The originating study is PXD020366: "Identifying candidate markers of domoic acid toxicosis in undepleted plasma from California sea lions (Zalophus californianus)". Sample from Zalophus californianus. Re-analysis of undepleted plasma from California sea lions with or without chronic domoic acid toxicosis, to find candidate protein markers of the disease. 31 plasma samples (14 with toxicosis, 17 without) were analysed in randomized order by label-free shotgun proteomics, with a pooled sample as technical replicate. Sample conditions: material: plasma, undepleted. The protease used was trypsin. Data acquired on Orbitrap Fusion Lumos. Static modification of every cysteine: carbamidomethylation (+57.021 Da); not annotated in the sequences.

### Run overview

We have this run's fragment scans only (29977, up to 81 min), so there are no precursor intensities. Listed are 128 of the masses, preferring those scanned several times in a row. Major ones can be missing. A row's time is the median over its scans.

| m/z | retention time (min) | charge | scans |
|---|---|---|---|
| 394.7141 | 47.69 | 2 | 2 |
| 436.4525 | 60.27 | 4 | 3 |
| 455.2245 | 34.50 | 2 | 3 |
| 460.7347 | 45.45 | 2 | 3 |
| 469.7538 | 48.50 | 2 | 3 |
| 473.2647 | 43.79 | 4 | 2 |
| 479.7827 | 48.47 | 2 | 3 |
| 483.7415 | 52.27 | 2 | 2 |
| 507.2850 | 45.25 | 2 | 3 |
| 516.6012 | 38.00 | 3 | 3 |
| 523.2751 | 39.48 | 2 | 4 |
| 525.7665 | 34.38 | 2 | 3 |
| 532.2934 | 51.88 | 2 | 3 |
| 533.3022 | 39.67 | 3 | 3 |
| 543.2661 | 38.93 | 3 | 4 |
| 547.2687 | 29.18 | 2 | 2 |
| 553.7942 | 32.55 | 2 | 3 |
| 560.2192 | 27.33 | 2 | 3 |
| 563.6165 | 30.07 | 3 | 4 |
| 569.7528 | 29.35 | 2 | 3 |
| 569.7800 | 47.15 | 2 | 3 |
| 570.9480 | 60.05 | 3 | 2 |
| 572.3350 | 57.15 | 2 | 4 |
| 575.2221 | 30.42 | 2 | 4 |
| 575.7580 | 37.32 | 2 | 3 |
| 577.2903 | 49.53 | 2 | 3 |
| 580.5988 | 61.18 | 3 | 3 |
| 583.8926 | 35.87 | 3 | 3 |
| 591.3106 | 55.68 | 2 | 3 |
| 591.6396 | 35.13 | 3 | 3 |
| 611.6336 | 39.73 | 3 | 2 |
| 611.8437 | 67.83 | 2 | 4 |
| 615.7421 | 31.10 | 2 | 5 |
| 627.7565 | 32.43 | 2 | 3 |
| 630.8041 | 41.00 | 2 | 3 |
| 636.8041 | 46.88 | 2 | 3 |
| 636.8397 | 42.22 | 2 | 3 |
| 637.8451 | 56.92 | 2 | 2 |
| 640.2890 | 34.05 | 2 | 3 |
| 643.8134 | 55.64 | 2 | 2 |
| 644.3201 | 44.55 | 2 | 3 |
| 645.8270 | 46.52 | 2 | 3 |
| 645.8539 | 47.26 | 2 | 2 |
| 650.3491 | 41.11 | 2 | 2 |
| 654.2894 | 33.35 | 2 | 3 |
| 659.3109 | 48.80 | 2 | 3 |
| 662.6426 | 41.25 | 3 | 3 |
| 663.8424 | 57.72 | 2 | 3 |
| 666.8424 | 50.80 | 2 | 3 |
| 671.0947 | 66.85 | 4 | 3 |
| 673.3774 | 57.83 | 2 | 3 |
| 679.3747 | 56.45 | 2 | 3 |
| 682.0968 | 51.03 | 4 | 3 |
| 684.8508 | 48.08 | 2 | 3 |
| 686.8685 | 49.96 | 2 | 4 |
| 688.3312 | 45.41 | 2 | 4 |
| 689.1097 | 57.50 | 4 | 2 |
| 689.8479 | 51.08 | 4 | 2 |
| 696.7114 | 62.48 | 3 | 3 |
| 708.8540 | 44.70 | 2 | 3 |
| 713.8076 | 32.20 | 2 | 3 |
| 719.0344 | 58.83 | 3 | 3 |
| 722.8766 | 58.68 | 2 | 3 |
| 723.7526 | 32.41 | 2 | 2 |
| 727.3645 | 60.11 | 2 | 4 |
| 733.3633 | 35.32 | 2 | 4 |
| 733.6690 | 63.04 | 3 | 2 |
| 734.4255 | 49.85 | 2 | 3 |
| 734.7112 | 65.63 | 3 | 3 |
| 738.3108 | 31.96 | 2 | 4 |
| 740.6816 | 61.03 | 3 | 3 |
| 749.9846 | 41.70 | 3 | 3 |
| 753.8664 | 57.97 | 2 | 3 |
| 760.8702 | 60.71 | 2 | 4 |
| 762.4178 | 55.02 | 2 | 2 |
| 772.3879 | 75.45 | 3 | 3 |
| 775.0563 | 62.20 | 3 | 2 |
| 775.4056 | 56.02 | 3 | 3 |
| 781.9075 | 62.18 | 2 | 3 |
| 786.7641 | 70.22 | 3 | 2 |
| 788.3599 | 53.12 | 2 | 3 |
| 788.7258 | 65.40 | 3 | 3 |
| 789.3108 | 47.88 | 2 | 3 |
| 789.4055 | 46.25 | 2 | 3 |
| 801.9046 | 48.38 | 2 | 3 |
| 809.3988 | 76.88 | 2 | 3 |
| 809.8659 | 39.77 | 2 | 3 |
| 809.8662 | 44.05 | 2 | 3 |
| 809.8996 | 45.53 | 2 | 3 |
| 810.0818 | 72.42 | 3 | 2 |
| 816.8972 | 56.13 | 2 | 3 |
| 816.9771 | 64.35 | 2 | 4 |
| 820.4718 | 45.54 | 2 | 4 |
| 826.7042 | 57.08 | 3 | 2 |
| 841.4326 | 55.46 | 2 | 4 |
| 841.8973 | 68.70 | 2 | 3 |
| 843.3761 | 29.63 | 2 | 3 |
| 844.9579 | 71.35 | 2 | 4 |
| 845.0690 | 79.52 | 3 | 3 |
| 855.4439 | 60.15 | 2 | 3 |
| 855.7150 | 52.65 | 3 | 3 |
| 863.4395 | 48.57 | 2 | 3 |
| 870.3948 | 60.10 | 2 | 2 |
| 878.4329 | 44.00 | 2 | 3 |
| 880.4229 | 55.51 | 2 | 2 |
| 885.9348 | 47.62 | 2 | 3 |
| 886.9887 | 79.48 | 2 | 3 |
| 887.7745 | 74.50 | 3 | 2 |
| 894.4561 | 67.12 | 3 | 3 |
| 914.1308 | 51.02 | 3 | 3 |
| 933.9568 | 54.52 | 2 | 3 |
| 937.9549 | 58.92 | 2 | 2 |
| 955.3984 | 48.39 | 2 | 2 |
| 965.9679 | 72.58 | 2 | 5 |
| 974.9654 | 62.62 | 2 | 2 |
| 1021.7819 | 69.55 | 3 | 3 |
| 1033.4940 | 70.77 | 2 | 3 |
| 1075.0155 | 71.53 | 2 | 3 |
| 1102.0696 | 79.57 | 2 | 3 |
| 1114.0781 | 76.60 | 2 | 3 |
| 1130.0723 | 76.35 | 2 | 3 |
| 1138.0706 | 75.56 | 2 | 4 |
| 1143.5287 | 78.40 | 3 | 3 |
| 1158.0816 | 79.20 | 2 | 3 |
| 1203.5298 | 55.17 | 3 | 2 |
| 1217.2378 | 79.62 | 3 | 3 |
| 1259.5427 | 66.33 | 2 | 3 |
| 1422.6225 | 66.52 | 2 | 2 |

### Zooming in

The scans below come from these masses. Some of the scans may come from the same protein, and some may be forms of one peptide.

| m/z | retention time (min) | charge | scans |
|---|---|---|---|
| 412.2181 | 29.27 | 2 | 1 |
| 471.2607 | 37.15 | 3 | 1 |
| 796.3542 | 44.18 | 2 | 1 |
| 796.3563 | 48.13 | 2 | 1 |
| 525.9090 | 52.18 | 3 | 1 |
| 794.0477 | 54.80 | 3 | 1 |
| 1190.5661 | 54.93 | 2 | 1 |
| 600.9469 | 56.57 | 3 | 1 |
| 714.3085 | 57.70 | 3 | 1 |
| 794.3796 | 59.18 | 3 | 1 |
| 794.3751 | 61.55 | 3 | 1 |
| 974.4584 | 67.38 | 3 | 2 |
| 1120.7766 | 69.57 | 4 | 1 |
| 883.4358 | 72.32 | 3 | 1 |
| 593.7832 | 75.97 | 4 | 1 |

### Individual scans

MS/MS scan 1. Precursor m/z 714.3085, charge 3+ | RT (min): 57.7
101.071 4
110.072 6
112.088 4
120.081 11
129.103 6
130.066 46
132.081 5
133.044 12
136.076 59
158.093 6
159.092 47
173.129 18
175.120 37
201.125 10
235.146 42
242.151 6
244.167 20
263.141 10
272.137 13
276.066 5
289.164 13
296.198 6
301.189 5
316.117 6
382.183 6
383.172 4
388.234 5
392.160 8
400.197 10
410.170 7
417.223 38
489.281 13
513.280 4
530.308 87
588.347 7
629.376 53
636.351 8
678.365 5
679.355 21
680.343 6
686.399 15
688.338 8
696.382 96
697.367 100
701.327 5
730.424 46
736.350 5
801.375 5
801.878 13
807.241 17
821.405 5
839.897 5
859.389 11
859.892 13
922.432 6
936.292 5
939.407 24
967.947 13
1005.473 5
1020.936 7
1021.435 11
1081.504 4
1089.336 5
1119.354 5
Plausible peptides:
1) VYCDMTTESGGWTVIQNR and an aluminium ion in place of three protons (+23.958 Da), position not fixed by the fragments [uncertain]
Source protein: Fibrinogen beta chain (FGB, A0A6J2DE39), if the peptide is right
Peak annotations:
- 175.120: y1
- 289.164: y2
- 417.223: y3
- 530.308: y4
- 629.376: y5
- 730.424: y6
- 1021.435: y17(2+)
- 263.141: b2
- 158.093: y1-NH3
- 272.137: y2-NH3
- 400.197: y3-NH3
- 513.280: y4-NH3
- 235.146: a2
- 173.129: TV-CO internal
- 201.125: TV internal
- 242.151: IQ internal
- 101.071: immonium Q
- 112.088: immonium R-NH3
- 133.044: immonium C(cam)
- 136.076: immonium Y
- 159.092: immonium W

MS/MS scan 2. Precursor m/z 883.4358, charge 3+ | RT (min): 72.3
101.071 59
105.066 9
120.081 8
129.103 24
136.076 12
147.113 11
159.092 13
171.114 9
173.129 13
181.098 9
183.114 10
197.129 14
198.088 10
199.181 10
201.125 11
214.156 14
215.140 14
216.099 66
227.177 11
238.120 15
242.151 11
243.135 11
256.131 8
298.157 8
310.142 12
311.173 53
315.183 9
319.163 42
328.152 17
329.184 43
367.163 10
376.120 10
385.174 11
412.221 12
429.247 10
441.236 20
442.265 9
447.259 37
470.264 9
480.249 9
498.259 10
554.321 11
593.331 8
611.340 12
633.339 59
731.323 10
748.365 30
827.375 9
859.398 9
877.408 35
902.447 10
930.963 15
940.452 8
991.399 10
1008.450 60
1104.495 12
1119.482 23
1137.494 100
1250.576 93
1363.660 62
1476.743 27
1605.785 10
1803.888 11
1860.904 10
Plausible peptides:
1) ISQLTNMGPTELLIEMEDWKGDK [secure]
Source protein: Fibrinogen beta chain (FGB, A0A6J2DE39)
Peak annotations:
- 147.113: y1
- 319.163: y3
- 447.259: y4
- 633.339: y5
- 748.365: y6
- 877.408: y7
- 1008.450: y8
- 1137.494: y9
- 1250.576: y10
- 1363.660: y11
- 1476.743: y12
- 1605.785: y13
- 1803.888: y15
- 902.447: y15(2+)
- 1860.904: y16
- 930.963: y16(2+)
- 201.125: b2
- 329.184: b3
- 442.265: b4
- 129.103: y1-H2O
- 429.247: y4-H2O
- 859.398: y7-H2O
- 1119.482: y9-H2O
- 183.114: b2-H2O
- 311.173: b3-H2O
- 173.129: a2
- 197.129: LT-H2O internal
- 198.088: SQ-H2O internal
- 199.181: LL-CO internal
- 214.156: QL-CO internal
- 215.140: LT internal
- 216.099: SQ internal
- 227.177: LL internal
- 238.120: GPT-H2O internal
- 242.151: QL internal
- 243.135: EL internal
- 256.131: GPT internal
- 310.142: PTE-H2O internal
- 315.183: WK internal
- 328.152: PTE internal
- 376.120: MED internal
- 385.174: GPTE internal
- 441.236: PTEL internal
- 554.321: PTELL internal
- 101.071: immonium Q
- 159.092: immonium W

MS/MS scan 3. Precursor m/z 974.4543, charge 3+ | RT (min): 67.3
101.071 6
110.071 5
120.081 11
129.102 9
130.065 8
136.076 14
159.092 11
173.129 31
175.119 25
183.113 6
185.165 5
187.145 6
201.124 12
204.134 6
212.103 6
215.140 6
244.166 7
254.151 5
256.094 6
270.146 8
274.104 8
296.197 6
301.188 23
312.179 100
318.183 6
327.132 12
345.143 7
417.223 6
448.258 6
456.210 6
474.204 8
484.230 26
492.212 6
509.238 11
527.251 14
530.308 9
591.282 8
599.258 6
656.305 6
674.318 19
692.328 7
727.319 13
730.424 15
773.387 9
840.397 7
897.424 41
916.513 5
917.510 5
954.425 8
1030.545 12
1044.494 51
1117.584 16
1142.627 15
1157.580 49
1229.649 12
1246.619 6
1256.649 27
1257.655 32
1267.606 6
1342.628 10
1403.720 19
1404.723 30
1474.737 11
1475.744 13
Plausible peptides:
1) SSLTPYRVYCDMTTESGGWTVIQNR [probable]
Source protein: Fibrinogen beta chain (FGB, A0A6J2DE39)
Peak annotations:
- 175.119: y1
- 417.223: y3
- 530.308: y4
- 730.424: y6
- 916.513: y7
- 1030.545: y9
- 1117.584: y10
- 1246.619: y11
- 1342.628: b11
- 270.146: b3-H2O
- 101.071: immonium Q
- 136.076: immonium Y
- 159.092: immonium W
- 917.510: y7 M+1

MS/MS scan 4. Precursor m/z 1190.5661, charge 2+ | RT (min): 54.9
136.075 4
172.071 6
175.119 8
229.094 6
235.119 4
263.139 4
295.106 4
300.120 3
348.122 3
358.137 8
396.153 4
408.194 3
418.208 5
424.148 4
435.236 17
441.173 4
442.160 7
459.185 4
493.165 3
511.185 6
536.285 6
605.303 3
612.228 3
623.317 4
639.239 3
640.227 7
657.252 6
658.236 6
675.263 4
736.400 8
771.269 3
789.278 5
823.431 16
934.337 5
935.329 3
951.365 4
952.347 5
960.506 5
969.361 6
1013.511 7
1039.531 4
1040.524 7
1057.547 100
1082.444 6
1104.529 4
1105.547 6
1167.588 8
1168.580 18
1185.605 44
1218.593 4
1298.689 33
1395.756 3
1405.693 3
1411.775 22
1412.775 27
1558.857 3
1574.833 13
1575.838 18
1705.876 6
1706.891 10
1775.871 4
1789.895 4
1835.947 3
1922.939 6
Plausible peptides:
1) NGGETSEMYLIQPHSSLTPYR [secure]
Source protein: Fibrinogen beta chain (FGB, A0A6J2DE39)
Peak annotations:
- 175.119: y1
- 435.236: y3
- 536.285: y4
- 736.400: y6
- 823.431: y7
- 1057.547: y9
- 1185.605: y10
- 1298.689: y11
- 1411.775: y12
- 1574.833: y13
- 1705.876: y14
- 172.071: b2
- 229.094: b3
- 358.137: b4
- 459.185: b5
- 675.263: b7
- 969.361: b9
- 1082.444: b10
- 418.208: y3-NH3
- 1039.531: y9-H2O
- 1040.524: y9-NH3
- 1167.588: y10-H2O
- 1168.580: y10-NH3
- 441.173: b5-H2O
- 442.160: b5-NH3
- 657.252: b7-H2O
- 658.236: b7-NH3
- 789.278: b8-NH3
- 951.365: b9-H2O
- 952.347: b9-NH3
- 235.119: PH internal
- 348.122: SEM internal
- 408.194: MYL internal
- 511.185: SEMY internal
- 623.317: PHSSLT internal
- 136.075: immonium Y
- 1412.775: y12 M+1
- 1575.838: y13 M+1
- 1706.891: y14 M+1

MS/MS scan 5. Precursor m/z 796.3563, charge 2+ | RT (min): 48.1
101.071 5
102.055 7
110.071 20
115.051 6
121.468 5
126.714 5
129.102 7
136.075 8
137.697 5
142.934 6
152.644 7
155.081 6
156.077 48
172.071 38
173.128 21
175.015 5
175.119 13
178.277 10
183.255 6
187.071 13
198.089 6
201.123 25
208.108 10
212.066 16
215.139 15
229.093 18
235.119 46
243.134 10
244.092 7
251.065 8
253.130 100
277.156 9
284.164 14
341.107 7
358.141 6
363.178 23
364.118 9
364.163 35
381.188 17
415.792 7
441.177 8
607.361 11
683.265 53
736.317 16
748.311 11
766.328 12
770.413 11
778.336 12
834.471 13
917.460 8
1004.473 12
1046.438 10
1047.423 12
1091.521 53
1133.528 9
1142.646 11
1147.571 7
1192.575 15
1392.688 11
Relative to scan 4, this peptide measures about 788.42 Da lighter. Recurring here: scan 4's b2, b3 and b4. Moved by the same mass: scan 4's y14 to 917.460 (y7 here).
Plausible peptides:
1) NGGETSEM(+15.99)YLIQPH [secure]
Source protein: Fibrinogen beta chain (FGB, A0A6J2DE39)
Peak annotations:
- 156.077: y1
- 253.130: y2
- 381.188: y3
- 607.361: y5
- 770.413: y6
- 917.460: y7
- 1133.528: y9
- 172.071: b2
- 229.093: b3
- 358.141: b4
- 235.119: y2-H2O
- 363.178: y3-H2O
- 364.163: y3-NH3
- 212.066: b3-NH3
- 341.107: b4-NH3
- 441.177: b5-H2O
- 244.092: GGE internal
- 364.118: SEM(+15.99) internal
- 101.071: immonium Q
- 102.055: immonium E
- 110.071: immonium H
- 136.075: immonium Y

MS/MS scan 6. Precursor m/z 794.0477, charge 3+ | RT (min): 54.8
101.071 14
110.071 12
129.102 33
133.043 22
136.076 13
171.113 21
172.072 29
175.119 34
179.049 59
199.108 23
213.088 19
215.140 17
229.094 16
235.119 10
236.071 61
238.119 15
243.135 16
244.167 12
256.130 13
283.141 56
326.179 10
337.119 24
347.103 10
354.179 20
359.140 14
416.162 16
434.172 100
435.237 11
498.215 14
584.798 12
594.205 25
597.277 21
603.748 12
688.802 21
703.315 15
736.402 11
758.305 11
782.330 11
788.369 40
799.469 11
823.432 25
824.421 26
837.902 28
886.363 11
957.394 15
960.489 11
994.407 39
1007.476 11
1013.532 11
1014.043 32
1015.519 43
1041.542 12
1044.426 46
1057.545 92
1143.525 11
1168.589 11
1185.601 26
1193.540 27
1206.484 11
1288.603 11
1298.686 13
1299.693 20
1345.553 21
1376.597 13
The same neutral mass as scan 4, in a different charge state and at about the same time. Shared peaks include that scan's b3, y1, y3, y6, y7, y9, y10 and y11.
Plausible peptides:
1) NGGETSEMYLIQPHSSLTPYR [secure]
Source protein: Fibrinogen beta chain (FGB, A0A6J2DE39)
Peak annotations:
- 175.119: y1
- 435.237: y3
- 736.402: y6
- 823.432: y7
- 960.489: y8
- 1057.545: y9
- 1185.601: y10
- 1298.686: y11
- 172.072: b2
- 229.094: b3
- 584.798: y10-NH3(2+)
- 788.369: parent-NH3(3+)
- 101.071: immonium Q
- 110.071: immonium H
- 136.076: immonium Y
- 1299.693: y11 M+1
Likely also present: LESDVSAQMEYCR, charge 2, m/z 794.34; its peaks: b2 243.135, y3 498.215, y6 886.363, y7 957.394, y8 1044.426, y11 1345.553

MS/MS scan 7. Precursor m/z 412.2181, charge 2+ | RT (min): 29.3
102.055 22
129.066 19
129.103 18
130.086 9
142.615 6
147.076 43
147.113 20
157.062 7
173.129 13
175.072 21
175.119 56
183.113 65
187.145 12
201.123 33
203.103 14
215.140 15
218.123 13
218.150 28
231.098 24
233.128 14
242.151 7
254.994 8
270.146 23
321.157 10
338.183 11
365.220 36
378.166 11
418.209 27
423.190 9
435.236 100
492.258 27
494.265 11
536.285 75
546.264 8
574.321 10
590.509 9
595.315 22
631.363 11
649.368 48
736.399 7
Compared with scan 4, the neutral mass is about 1556.70 Da lighter. Recurring here: that scan's y1, y3, y4 and y6.
Plausible peptides:
1) SSLTPYR [secure]
Source protein: Fibrinogen beta chain (FGB, A0A6J2DE39)
Peak annotations:
- 175.119: y1
- 338.183: y2
- 435.236: y3
- 536.285: y4
- 649.368: y5
- 736.399: y6
- 175.072: b2
- 321.157: y2-NH3
- 418.209: y3-NH3
- 631.363: y5-H2O
- 157.062: b2-H2O
- 270.146: b3-H2O
- 147.076: a2
- 173.129: SL-CO internal
- 183.113: SL-H2O internal
- 187.145: LT-CO internal
- 201.123: SL internal
- 215.140: LT internal

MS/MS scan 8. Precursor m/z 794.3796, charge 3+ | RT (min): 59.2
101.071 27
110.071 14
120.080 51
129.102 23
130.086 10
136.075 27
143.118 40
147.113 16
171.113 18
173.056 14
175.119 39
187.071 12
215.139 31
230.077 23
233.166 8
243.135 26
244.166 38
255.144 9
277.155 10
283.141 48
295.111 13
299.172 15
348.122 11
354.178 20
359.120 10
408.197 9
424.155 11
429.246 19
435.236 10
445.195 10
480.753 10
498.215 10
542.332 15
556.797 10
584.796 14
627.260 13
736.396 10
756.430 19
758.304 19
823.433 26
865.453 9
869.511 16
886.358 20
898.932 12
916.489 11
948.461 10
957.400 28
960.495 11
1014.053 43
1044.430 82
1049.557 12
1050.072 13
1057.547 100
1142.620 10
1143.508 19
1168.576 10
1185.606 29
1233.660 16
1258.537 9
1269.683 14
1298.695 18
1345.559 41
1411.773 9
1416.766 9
Against scan 6, the neutral mass is about 1.00 Da heavier. Recurring here: scan 6's y1, y3, y6, y7, y8, y9, y10 and y11.
Plausible peptides:
1) N(+0.98)GGETSEMYLIQPHSSLTPYR [probable]
Source protein: Fibrinogen beta chain (FGB, A0A6J2DE39)
Peak annotations:
- 175.119: y1
- 435.236: y3
- 736.396: y6
- 823.433: y7
- 960.495: y8
- 480.753: y8(2+)
- 1057.547: y9
- 1185.606: y10
- 1298.695: y11
- 1411.773: y12
- 173.056: b2
- 230.077: b3
- 359.120: b4
- 1168.576: y10-NH3
- 584.796: y10-NH3(2+)
- 348.122: SEM internal
- 408.197: MYL internal
- 424.155: EMY internal
- 101.071: immonium Q
- 110.071: immonium H
- 136.075: immonium Y

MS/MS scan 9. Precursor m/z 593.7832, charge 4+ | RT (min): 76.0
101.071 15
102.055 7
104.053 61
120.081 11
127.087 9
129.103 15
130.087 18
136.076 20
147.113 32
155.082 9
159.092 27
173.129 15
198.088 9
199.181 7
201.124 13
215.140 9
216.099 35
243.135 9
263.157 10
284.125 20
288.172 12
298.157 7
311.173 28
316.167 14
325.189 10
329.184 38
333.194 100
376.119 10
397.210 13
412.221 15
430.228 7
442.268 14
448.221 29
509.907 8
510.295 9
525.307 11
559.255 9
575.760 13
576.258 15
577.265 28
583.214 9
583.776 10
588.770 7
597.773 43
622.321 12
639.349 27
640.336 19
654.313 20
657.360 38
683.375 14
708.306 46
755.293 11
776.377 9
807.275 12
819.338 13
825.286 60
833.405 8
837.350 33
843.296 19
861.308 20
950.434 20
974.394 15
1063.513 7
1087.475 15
Against scan 2, this peptide measures about 276.18 Da lighter. Recurring here: that scan's b2, b3, b4 and y1. Shifted by that mass: that scan's y9 to 861.308 (y6 here), y10 to 974.394 (y7 here), y11 to 1087.475 (y8 here).
Plausible peptides:
1) ISQLTNMGPTELLIEMEDWK with an aluminium ion in place of three protons (+23.958 Da) (unlocalised) [probable]
Source protein: Fibrinogen beta chain (FGB, A0A6J2DE39)
Peak annotations:
- 147.113: y1
- 333.194: y2
- 448.221: y3
- 577.265: y4
- 708.306: y5
- 861.308: y6
- 974.394: y7
- 1087.475: y8
- 201.124: b2
- 329.184: b3
- 442.268: b4
- 657.360: b6
- 129.103: y1-H2O
- 130.087: y1-NH3
- 316.167: y2-NH3
- 216.099: y3-NH3(2+)
- 559.255: y4-H2O
- 843.296: y6-H2O
- 311.173: b3-H2O
- 525.307: b5-H2O
- 639.349: b6-H2O
- 640.336: b6-NH3
- 173.129: a2
- 127.087: GP-CO internal
- 155.082: GP internal
- 215.140: LT internal
- 243.135: EL internal
- 376.119: MED internal
- 101.071: immonium Q
- 102.055: immonium E
- 104.053: immonium M
- 159.092: immonium W

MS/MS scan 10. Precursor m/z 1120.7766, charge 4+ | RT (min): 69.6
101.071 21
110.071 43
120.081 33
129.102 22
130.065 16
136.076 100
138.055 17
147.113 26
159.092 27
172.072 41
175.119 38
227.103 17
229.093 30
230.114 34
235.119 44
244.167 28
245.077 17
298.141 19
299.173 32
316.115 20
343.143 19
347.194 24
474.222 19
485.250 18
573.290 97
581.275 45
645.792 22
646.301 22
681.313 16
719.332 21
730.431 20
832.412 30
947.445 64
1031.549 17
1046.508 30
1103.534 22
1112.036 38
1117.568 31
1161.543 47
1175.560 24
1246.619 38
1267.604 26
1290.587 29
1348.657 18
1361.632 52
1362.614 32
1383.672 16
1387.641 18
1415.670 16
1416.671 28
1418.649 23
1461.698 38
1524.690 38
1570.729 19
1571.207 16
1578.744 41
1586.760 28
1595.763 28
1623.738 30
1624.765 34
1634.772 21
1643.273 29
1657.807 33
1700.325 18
Plausible peptides:
1) NGGETSEMYLIQPHSSLTPYRVYCDMTTESGGWTVIQNR isolated at M+2 [uncertain]
Source protein: Fibrinogen beta chain (FGB, A0A6J2DE39), if the peptide is right
Peak annotations:
- 175.119: y1
- 1117.568: y10
- 1246.619: y11
- 172.072: b2
- 229.093: b3
- 101.071: immonium Q
- 110.071: immonium H
- 136.076: immonium Y
- 159.092: immonium W

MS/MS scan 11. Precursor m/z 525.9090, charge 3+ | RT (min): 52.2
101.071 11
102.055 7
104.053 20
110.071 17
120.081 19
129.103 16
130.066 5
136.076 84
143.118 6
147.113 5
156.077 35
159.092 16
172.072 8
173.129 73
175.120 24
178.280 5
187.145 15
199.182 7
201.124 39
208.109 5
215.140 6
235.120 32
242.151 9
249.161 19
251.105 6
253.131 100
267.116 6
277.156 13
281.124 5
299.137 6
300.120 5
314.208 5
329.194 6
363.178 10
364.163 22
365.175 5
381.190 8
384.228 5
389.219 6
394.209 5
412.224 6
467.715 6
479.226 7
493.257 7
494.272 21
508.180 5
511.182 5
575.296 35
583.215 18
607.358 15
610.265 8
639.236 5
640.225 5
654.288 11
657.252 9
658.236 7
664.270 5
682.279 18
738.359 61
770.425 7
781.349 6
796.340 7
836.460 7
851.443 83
Compared with scan 5, the neutral mass is about 15.99 Da lighter. Recurring here: scan 5's b2, y1, y2, y3, y5 and y6.
Plausible peptides:
1) NGGETSEMYLIQPH [secure]
Source protein: Fibrinogen beta chain (FGB, A0A6J2DE39)
Peak annotations:
- 156.077: y1
- 253.131: y2
- 381.190: y3
- 494.272: y4
- 607.358: y5
- 770.425: y6
- 172.072: b2
- 235.120: y2-H2O
- 363.178: y3-H2O
- 364.163: y3-NH3
- 657.252: b7-H2O
- 658.236: b7-NH3
- 101.071: immonium Q
- 102.055: immonium E
- 104.053: immonium M
- 110.071: immonium H
- 136.076: immonium Y

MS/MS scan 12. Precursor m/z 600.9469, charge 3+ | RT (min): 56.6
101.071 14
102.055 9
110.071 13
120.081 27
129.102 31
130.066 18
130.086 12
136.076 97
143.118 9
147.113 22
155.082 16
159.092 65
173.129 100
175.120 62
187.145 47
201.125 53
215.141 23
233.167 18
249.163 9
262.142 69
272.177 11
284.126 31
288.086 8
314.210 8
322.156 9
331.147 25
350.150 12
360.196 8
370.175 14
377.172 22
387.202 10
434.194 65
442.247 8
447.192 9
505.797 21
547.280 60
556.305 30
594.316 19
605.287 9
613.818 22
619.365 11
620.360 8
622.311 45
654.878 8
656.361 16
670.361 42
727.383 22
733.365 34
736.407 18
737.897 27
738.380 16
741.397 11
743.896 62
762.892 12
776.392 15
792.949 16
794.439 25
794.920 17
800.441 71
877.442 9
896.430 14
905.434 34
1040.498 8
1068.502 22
Plausible peptides:
1) KYCGLPGEYWLGN(+0.98)DK [secure]
Source protein: Fibrinogen beta chain (FGB, A0A6J2DE39)
Peak annotations:
- 147.113: y1
- 262.142: y2
- 377.172: y3
- 434.194: y4
- 547.280: y5
- 733.365: y6
- 896.430: y7
- 622.311: b5
- 776.392: b7
- 905.434: b8
- 1068.502: b9
- 129.102: y1-H2O
- 130.086: y1-NH3
- 605.287: b5-NH3
- 594.316: a5
- 877.442: a8
- 1040.498: a9
- 284.126: PGE internal
- 288.086: GN(+0.98)D internal
- 331.147: CGL internal
- 447.192: PGEY internal
- 102.055: immonium E
- 136.076: immonium Y
- 159.092: immonium W

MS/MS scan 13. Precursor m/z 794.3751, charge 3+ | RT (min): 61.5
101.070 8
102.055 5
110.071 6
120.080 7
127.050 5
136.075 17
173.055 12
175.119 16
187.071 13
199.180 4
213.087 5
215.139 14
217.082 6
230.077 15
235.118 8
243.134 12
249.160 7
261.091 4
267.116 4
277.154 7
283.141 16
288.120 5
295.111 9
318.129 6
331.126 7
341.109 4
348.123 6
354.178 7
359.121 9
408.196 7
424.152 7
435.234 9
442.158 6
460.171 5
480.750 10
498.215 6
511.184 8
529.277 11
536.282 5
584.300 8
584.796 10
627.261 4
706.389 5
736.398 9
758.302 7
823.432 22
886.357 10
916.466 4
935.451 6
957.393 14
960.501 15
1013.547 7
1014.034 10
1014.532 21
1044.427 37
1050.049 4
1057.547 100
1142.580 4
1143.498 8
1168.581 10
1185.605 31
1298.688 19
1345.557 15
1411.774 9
Same precursor as scan 8, but 2 min later. Shared peaks include scan 8's y6, y7, y8, y8(2+), y9, y10, y11 and y12.
Plausible peptides:
1) N(+0.98)GGETSEMYLIQPHSSLTPYR [secure]
Source protein: Fibrinogen beta chain (FGB, A0A6J2DE39)
Peak annotations:
- 175.119: y1
- 435.234: y3
- 536.282: y4
- 736.398: y6
- 823.432: y7
- 960.501: y8
- 480.750: y8(2+)
- 1057.547: y9
- 529.277: y9(2+)
- 1185.605: y10
- 1298.688: y11
- 1411.774: y12
- 706.389: y12(2+)
- 173.055: b2
- 230.077: b3
- 359.121: b4
- 460.171: b5
- 1168.581: y10-NH3
- 584.300: y10-H2O(2+)
- 584.796: y10-NH3(2+)
- 341.109: b4-H2O
- 442.158: b5-H2O
- 331.126: a4
- 187.071: GE internal
- 215.139: LT internal
- 217.082: SE internal
- 235.118: PH internal
- 249.160: YL-CO internal
- 261.091: EM internal
- 267.116: MY-CO internal
- 277.154: YL internal
- 288.120: GET internal
- 295.111: MY internal
- 318.129: ETS internal
- 348.123: SEM internal
- 408.196: MYL internal
- 424.152: EMY internal
- 511.184: SEMY internal
- 101.070: immonium Q
- 102.055: immonium E
- 110.071: immonium H
- 136.075: immonium Y

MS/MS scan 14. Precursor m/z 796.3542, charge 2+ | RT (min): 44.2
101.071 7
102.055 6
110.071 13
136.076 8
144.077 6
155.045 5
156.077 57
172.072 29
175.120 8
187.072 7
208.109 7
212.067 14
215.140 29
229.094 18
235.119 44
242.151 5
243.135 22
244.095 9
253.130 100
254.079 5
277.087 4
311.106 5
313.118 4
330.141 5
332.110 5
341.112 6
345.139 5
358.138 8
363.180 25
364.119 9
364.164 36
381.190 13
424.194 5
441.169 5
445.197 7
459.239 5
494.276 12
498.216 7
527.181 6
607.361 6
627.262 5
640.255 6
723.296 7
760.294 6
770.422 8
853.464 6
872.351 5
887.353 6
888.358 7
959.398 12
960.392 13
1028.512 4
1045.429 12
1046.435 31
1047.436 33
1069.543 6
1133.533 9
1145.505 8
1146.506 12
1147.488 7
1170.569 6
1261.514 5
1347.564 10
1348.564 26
The same precursor as scan 5, but 4 min earlier. Recurring here: scan 5's b3, b4, y1, y2, y3, y5, y6 and y9.
Plausible peptides:
1) NGGETSEM(+15.99)YLIQPH [secure]
Source protein: Fibrinogen beta chain (FGB, A0A6J2DE39)
Peak annotations:
- 156.077: y1
- 253.130: y2
- 381.190: y3
- 494.276: y4
- 607.361: y5
- 770.422: y6
- 459.239: y7(2+)
- 1133.533: y9
- 172.072: b2
- 229.094: b3
- 358.138: b4
- 235.119: y2-H2O
- 363.180: y3-H2O
- 364.164: y3-NH3
- 853.464: y7-CH4SO
- 155.045: b2-NH3
- 212.067: b3-NH3
- 341.112: b4-NH3
- 441.169: b5-H2O
- 144.077: a2
- 330.141: a4
- 187.072: GE internal
- 242.151: IQ internal
- 244.095: GGE internal
- 277.087: EM(+15.99) internal
- 311.106: M(+15.99)Y internal
- 345.139: GGET internal
- 364.119: SEM(+15.99) internal
- 424.194: M(+15.99)YL internal
- 527.181: SEM(+15.99)Y internal
- 101.071: immonium Q
- 102.055: immonium E
- 110.071: immonium H
- 136.076: immonium Y

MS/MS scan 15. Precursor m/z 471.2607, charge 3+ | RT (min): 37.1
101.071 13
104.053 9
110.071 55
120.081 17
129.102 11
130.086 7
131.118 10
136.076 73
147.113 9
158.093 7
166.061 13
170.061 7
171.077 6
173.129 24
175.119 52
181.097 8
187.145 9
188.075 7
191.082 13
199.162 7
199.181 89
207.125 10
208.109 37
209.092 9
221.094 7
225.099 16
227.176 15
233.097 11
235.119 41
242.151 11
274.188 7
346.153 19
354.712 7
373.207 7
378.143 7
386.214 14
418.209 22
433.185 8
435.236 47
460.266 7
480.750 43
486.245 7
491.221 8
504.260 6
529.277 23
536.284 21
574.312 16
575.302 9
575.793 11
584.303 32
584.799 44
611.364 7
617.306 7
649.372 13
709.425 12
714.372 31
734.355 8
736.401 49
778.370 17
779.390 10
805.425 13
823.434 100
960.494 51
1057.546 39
Against scan 7, the neutral mass is about 588.34 Da heavier. Recurring here: that scan's y1, y3, y4, y5 and y6.
Plausible peptides:
1) LIQPHSSLTPYR [secure]
Source protein: Fibrinogen beta chain (FGB, A0A6J2DE39)
Peak annotations:
- 175.119: y1
- 435.236: y3
- 536.284: y4
- 649.372: y5
- 736.401: y6
- 823.434: y7
- 960.494: y8
- 480.750: y8(2+)
- 1057.546: y9
- 529.277: y9(2+)
- 227.176: b2
- 158.093: y1-NH3
- 418.209: y3-NH3
- 805.425: y7-H2O
- 584.303: y10-H2O(2+)
- 584.799: y10-NH3(2+)
- 373.207: b7-H2O(2+)
- 199.181: a2
- 207.125: PH-CO internal
- 225.099: HS internal
- 235.119: PH internal
- 242.151: IQ internal
- 101.071: immonium Q
- 110.071: immonium H
- 136.076: immonium Y

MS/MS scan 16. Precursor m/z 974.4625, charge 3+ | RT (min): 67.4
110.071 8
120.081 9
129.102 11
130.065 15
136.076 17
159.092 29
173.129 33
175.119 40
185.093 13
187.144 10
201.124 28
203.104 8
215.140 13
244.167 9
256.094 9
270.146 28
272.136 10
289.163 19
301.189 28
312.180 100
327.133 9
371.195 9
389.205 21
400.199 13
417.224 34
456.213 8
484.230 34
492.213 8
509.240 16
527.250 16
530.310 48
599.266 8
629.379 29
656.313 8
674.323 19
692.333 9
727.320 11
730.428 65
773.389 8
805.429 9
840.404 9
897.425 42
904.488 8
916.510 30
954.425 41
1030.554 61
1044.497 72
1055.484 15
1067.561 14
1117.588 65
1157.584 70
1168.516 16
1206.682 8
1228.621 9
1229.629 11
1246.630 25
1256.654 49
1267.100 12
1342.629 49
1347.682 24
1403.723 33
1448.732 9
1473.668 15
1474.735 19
The same precursor as scan 3 and at about the same time. Shared peaks include scan 3's y1, y3, y4, y6, y7, y9, y10 and y11.
Plausible peptides:
1) SSLTPYRVYCDMTTESGGWTVIQNR [probable]
Source protein: Fibrinogen beta chain (FGB, A0A6J2DE39)
Peak annotations:
- 175.119: y1
- 289.163: y2
- 417.224: y3
- 530.310: y4
- 629.379: y5
- 730.428: y6
- 916.510: y7
- 1030.554: y9
- 1117.588: y10
- 1246.630: y11
- 1347.682: y12
- 1448.732: y13
- 1267.100: y21(2+)
- 389.205: b4
- 805.429: b7
- 904.488: b8
- 1067.561: b9
- 1342.629: b11
- 1473.668: b12
- 272.136: y2-NH3
- 400.199: y3-NH3
- 1228.621: y11-H2O
- 270.146: b3-H2O
- 371.195: b4-H2O
- 173.129: SL-CO internal
- 185.093: TT-H2O internal
- 187.144: LT-CO internal
- 201.124: SL internal
- 203.104: TT internal
- 215.140: LT internal
- 136.076: immonium Y
- 159.092: immonium W
- 1229.629: y11-H2O M+1

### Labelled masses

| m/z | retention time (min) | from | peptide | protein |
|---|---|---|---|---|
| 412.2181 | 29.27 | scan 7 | SSLTPYR | FGB |
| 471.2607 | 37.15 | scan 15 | LIQPHSSLTPYR | FGB |
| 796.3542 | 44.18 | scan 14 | NGGETSEM(+15.99)YLIQPH | FGB |
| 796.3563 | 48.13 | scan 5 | NGGETSEM(+15.99)YLIQPH | FGB |
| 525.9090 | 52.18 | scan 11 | NGGETSEMYLIQPH | FGB |
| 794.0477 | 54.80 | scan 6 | NGGETSEMYLIQPHSSLTPYR | FGB |
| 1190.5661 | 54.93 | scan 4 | NGGETSEMYLIQPHSSLTPYR | FGB |
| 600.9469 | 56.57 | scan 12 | KYCGLPGEYWLGN(+0.98)DK | FGB |
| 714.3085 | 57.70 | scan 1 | VYCDMTTESGGWTVIQNR with an aluminium ion in place of three protons (+23.958 Da); the site is not settled (only a guess) | FGB, if the peptide is right |
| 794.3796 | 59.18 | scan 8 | N(+0.98)GGETSEMYLIQPHSSLTPYR | FGB |
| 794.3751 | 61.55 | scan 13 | N(+0.98)GGETSEMYLIQPHSSLTPYR | FGB |
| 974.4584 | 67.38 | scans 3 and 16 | SSLTPYRVYCDMTTESGGWTVIQNR | FGB |
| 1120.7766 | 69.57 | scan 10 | NGGETSEMYLIQPHSSLTPYRVYCDMTTESGGWTVIQNR isolated at M+2 (uncertain) | FGB, if the peptide is right |
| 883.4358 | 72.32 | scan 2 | ISQLTNMGPTELLIEMEDWKGDK | FGB |
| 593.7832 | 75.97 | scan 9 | ISQLTNMGPTELLIEMEDWK with an aluminium ion in place of three protons (+23.958 Da) (unlocalised) | FGB |

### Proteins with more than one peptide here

- Scans 2, 3, 4, 5, 6, 7, 8, 9, 11, 12, 13, 14, 15 and 16: 8 peptides of Fibrinogen beta chain (FGB, A0A6J2DE39). These scans cover residues 240-278 and 307-344 of its 484 residues. Scans 1 and 10 may belong here too.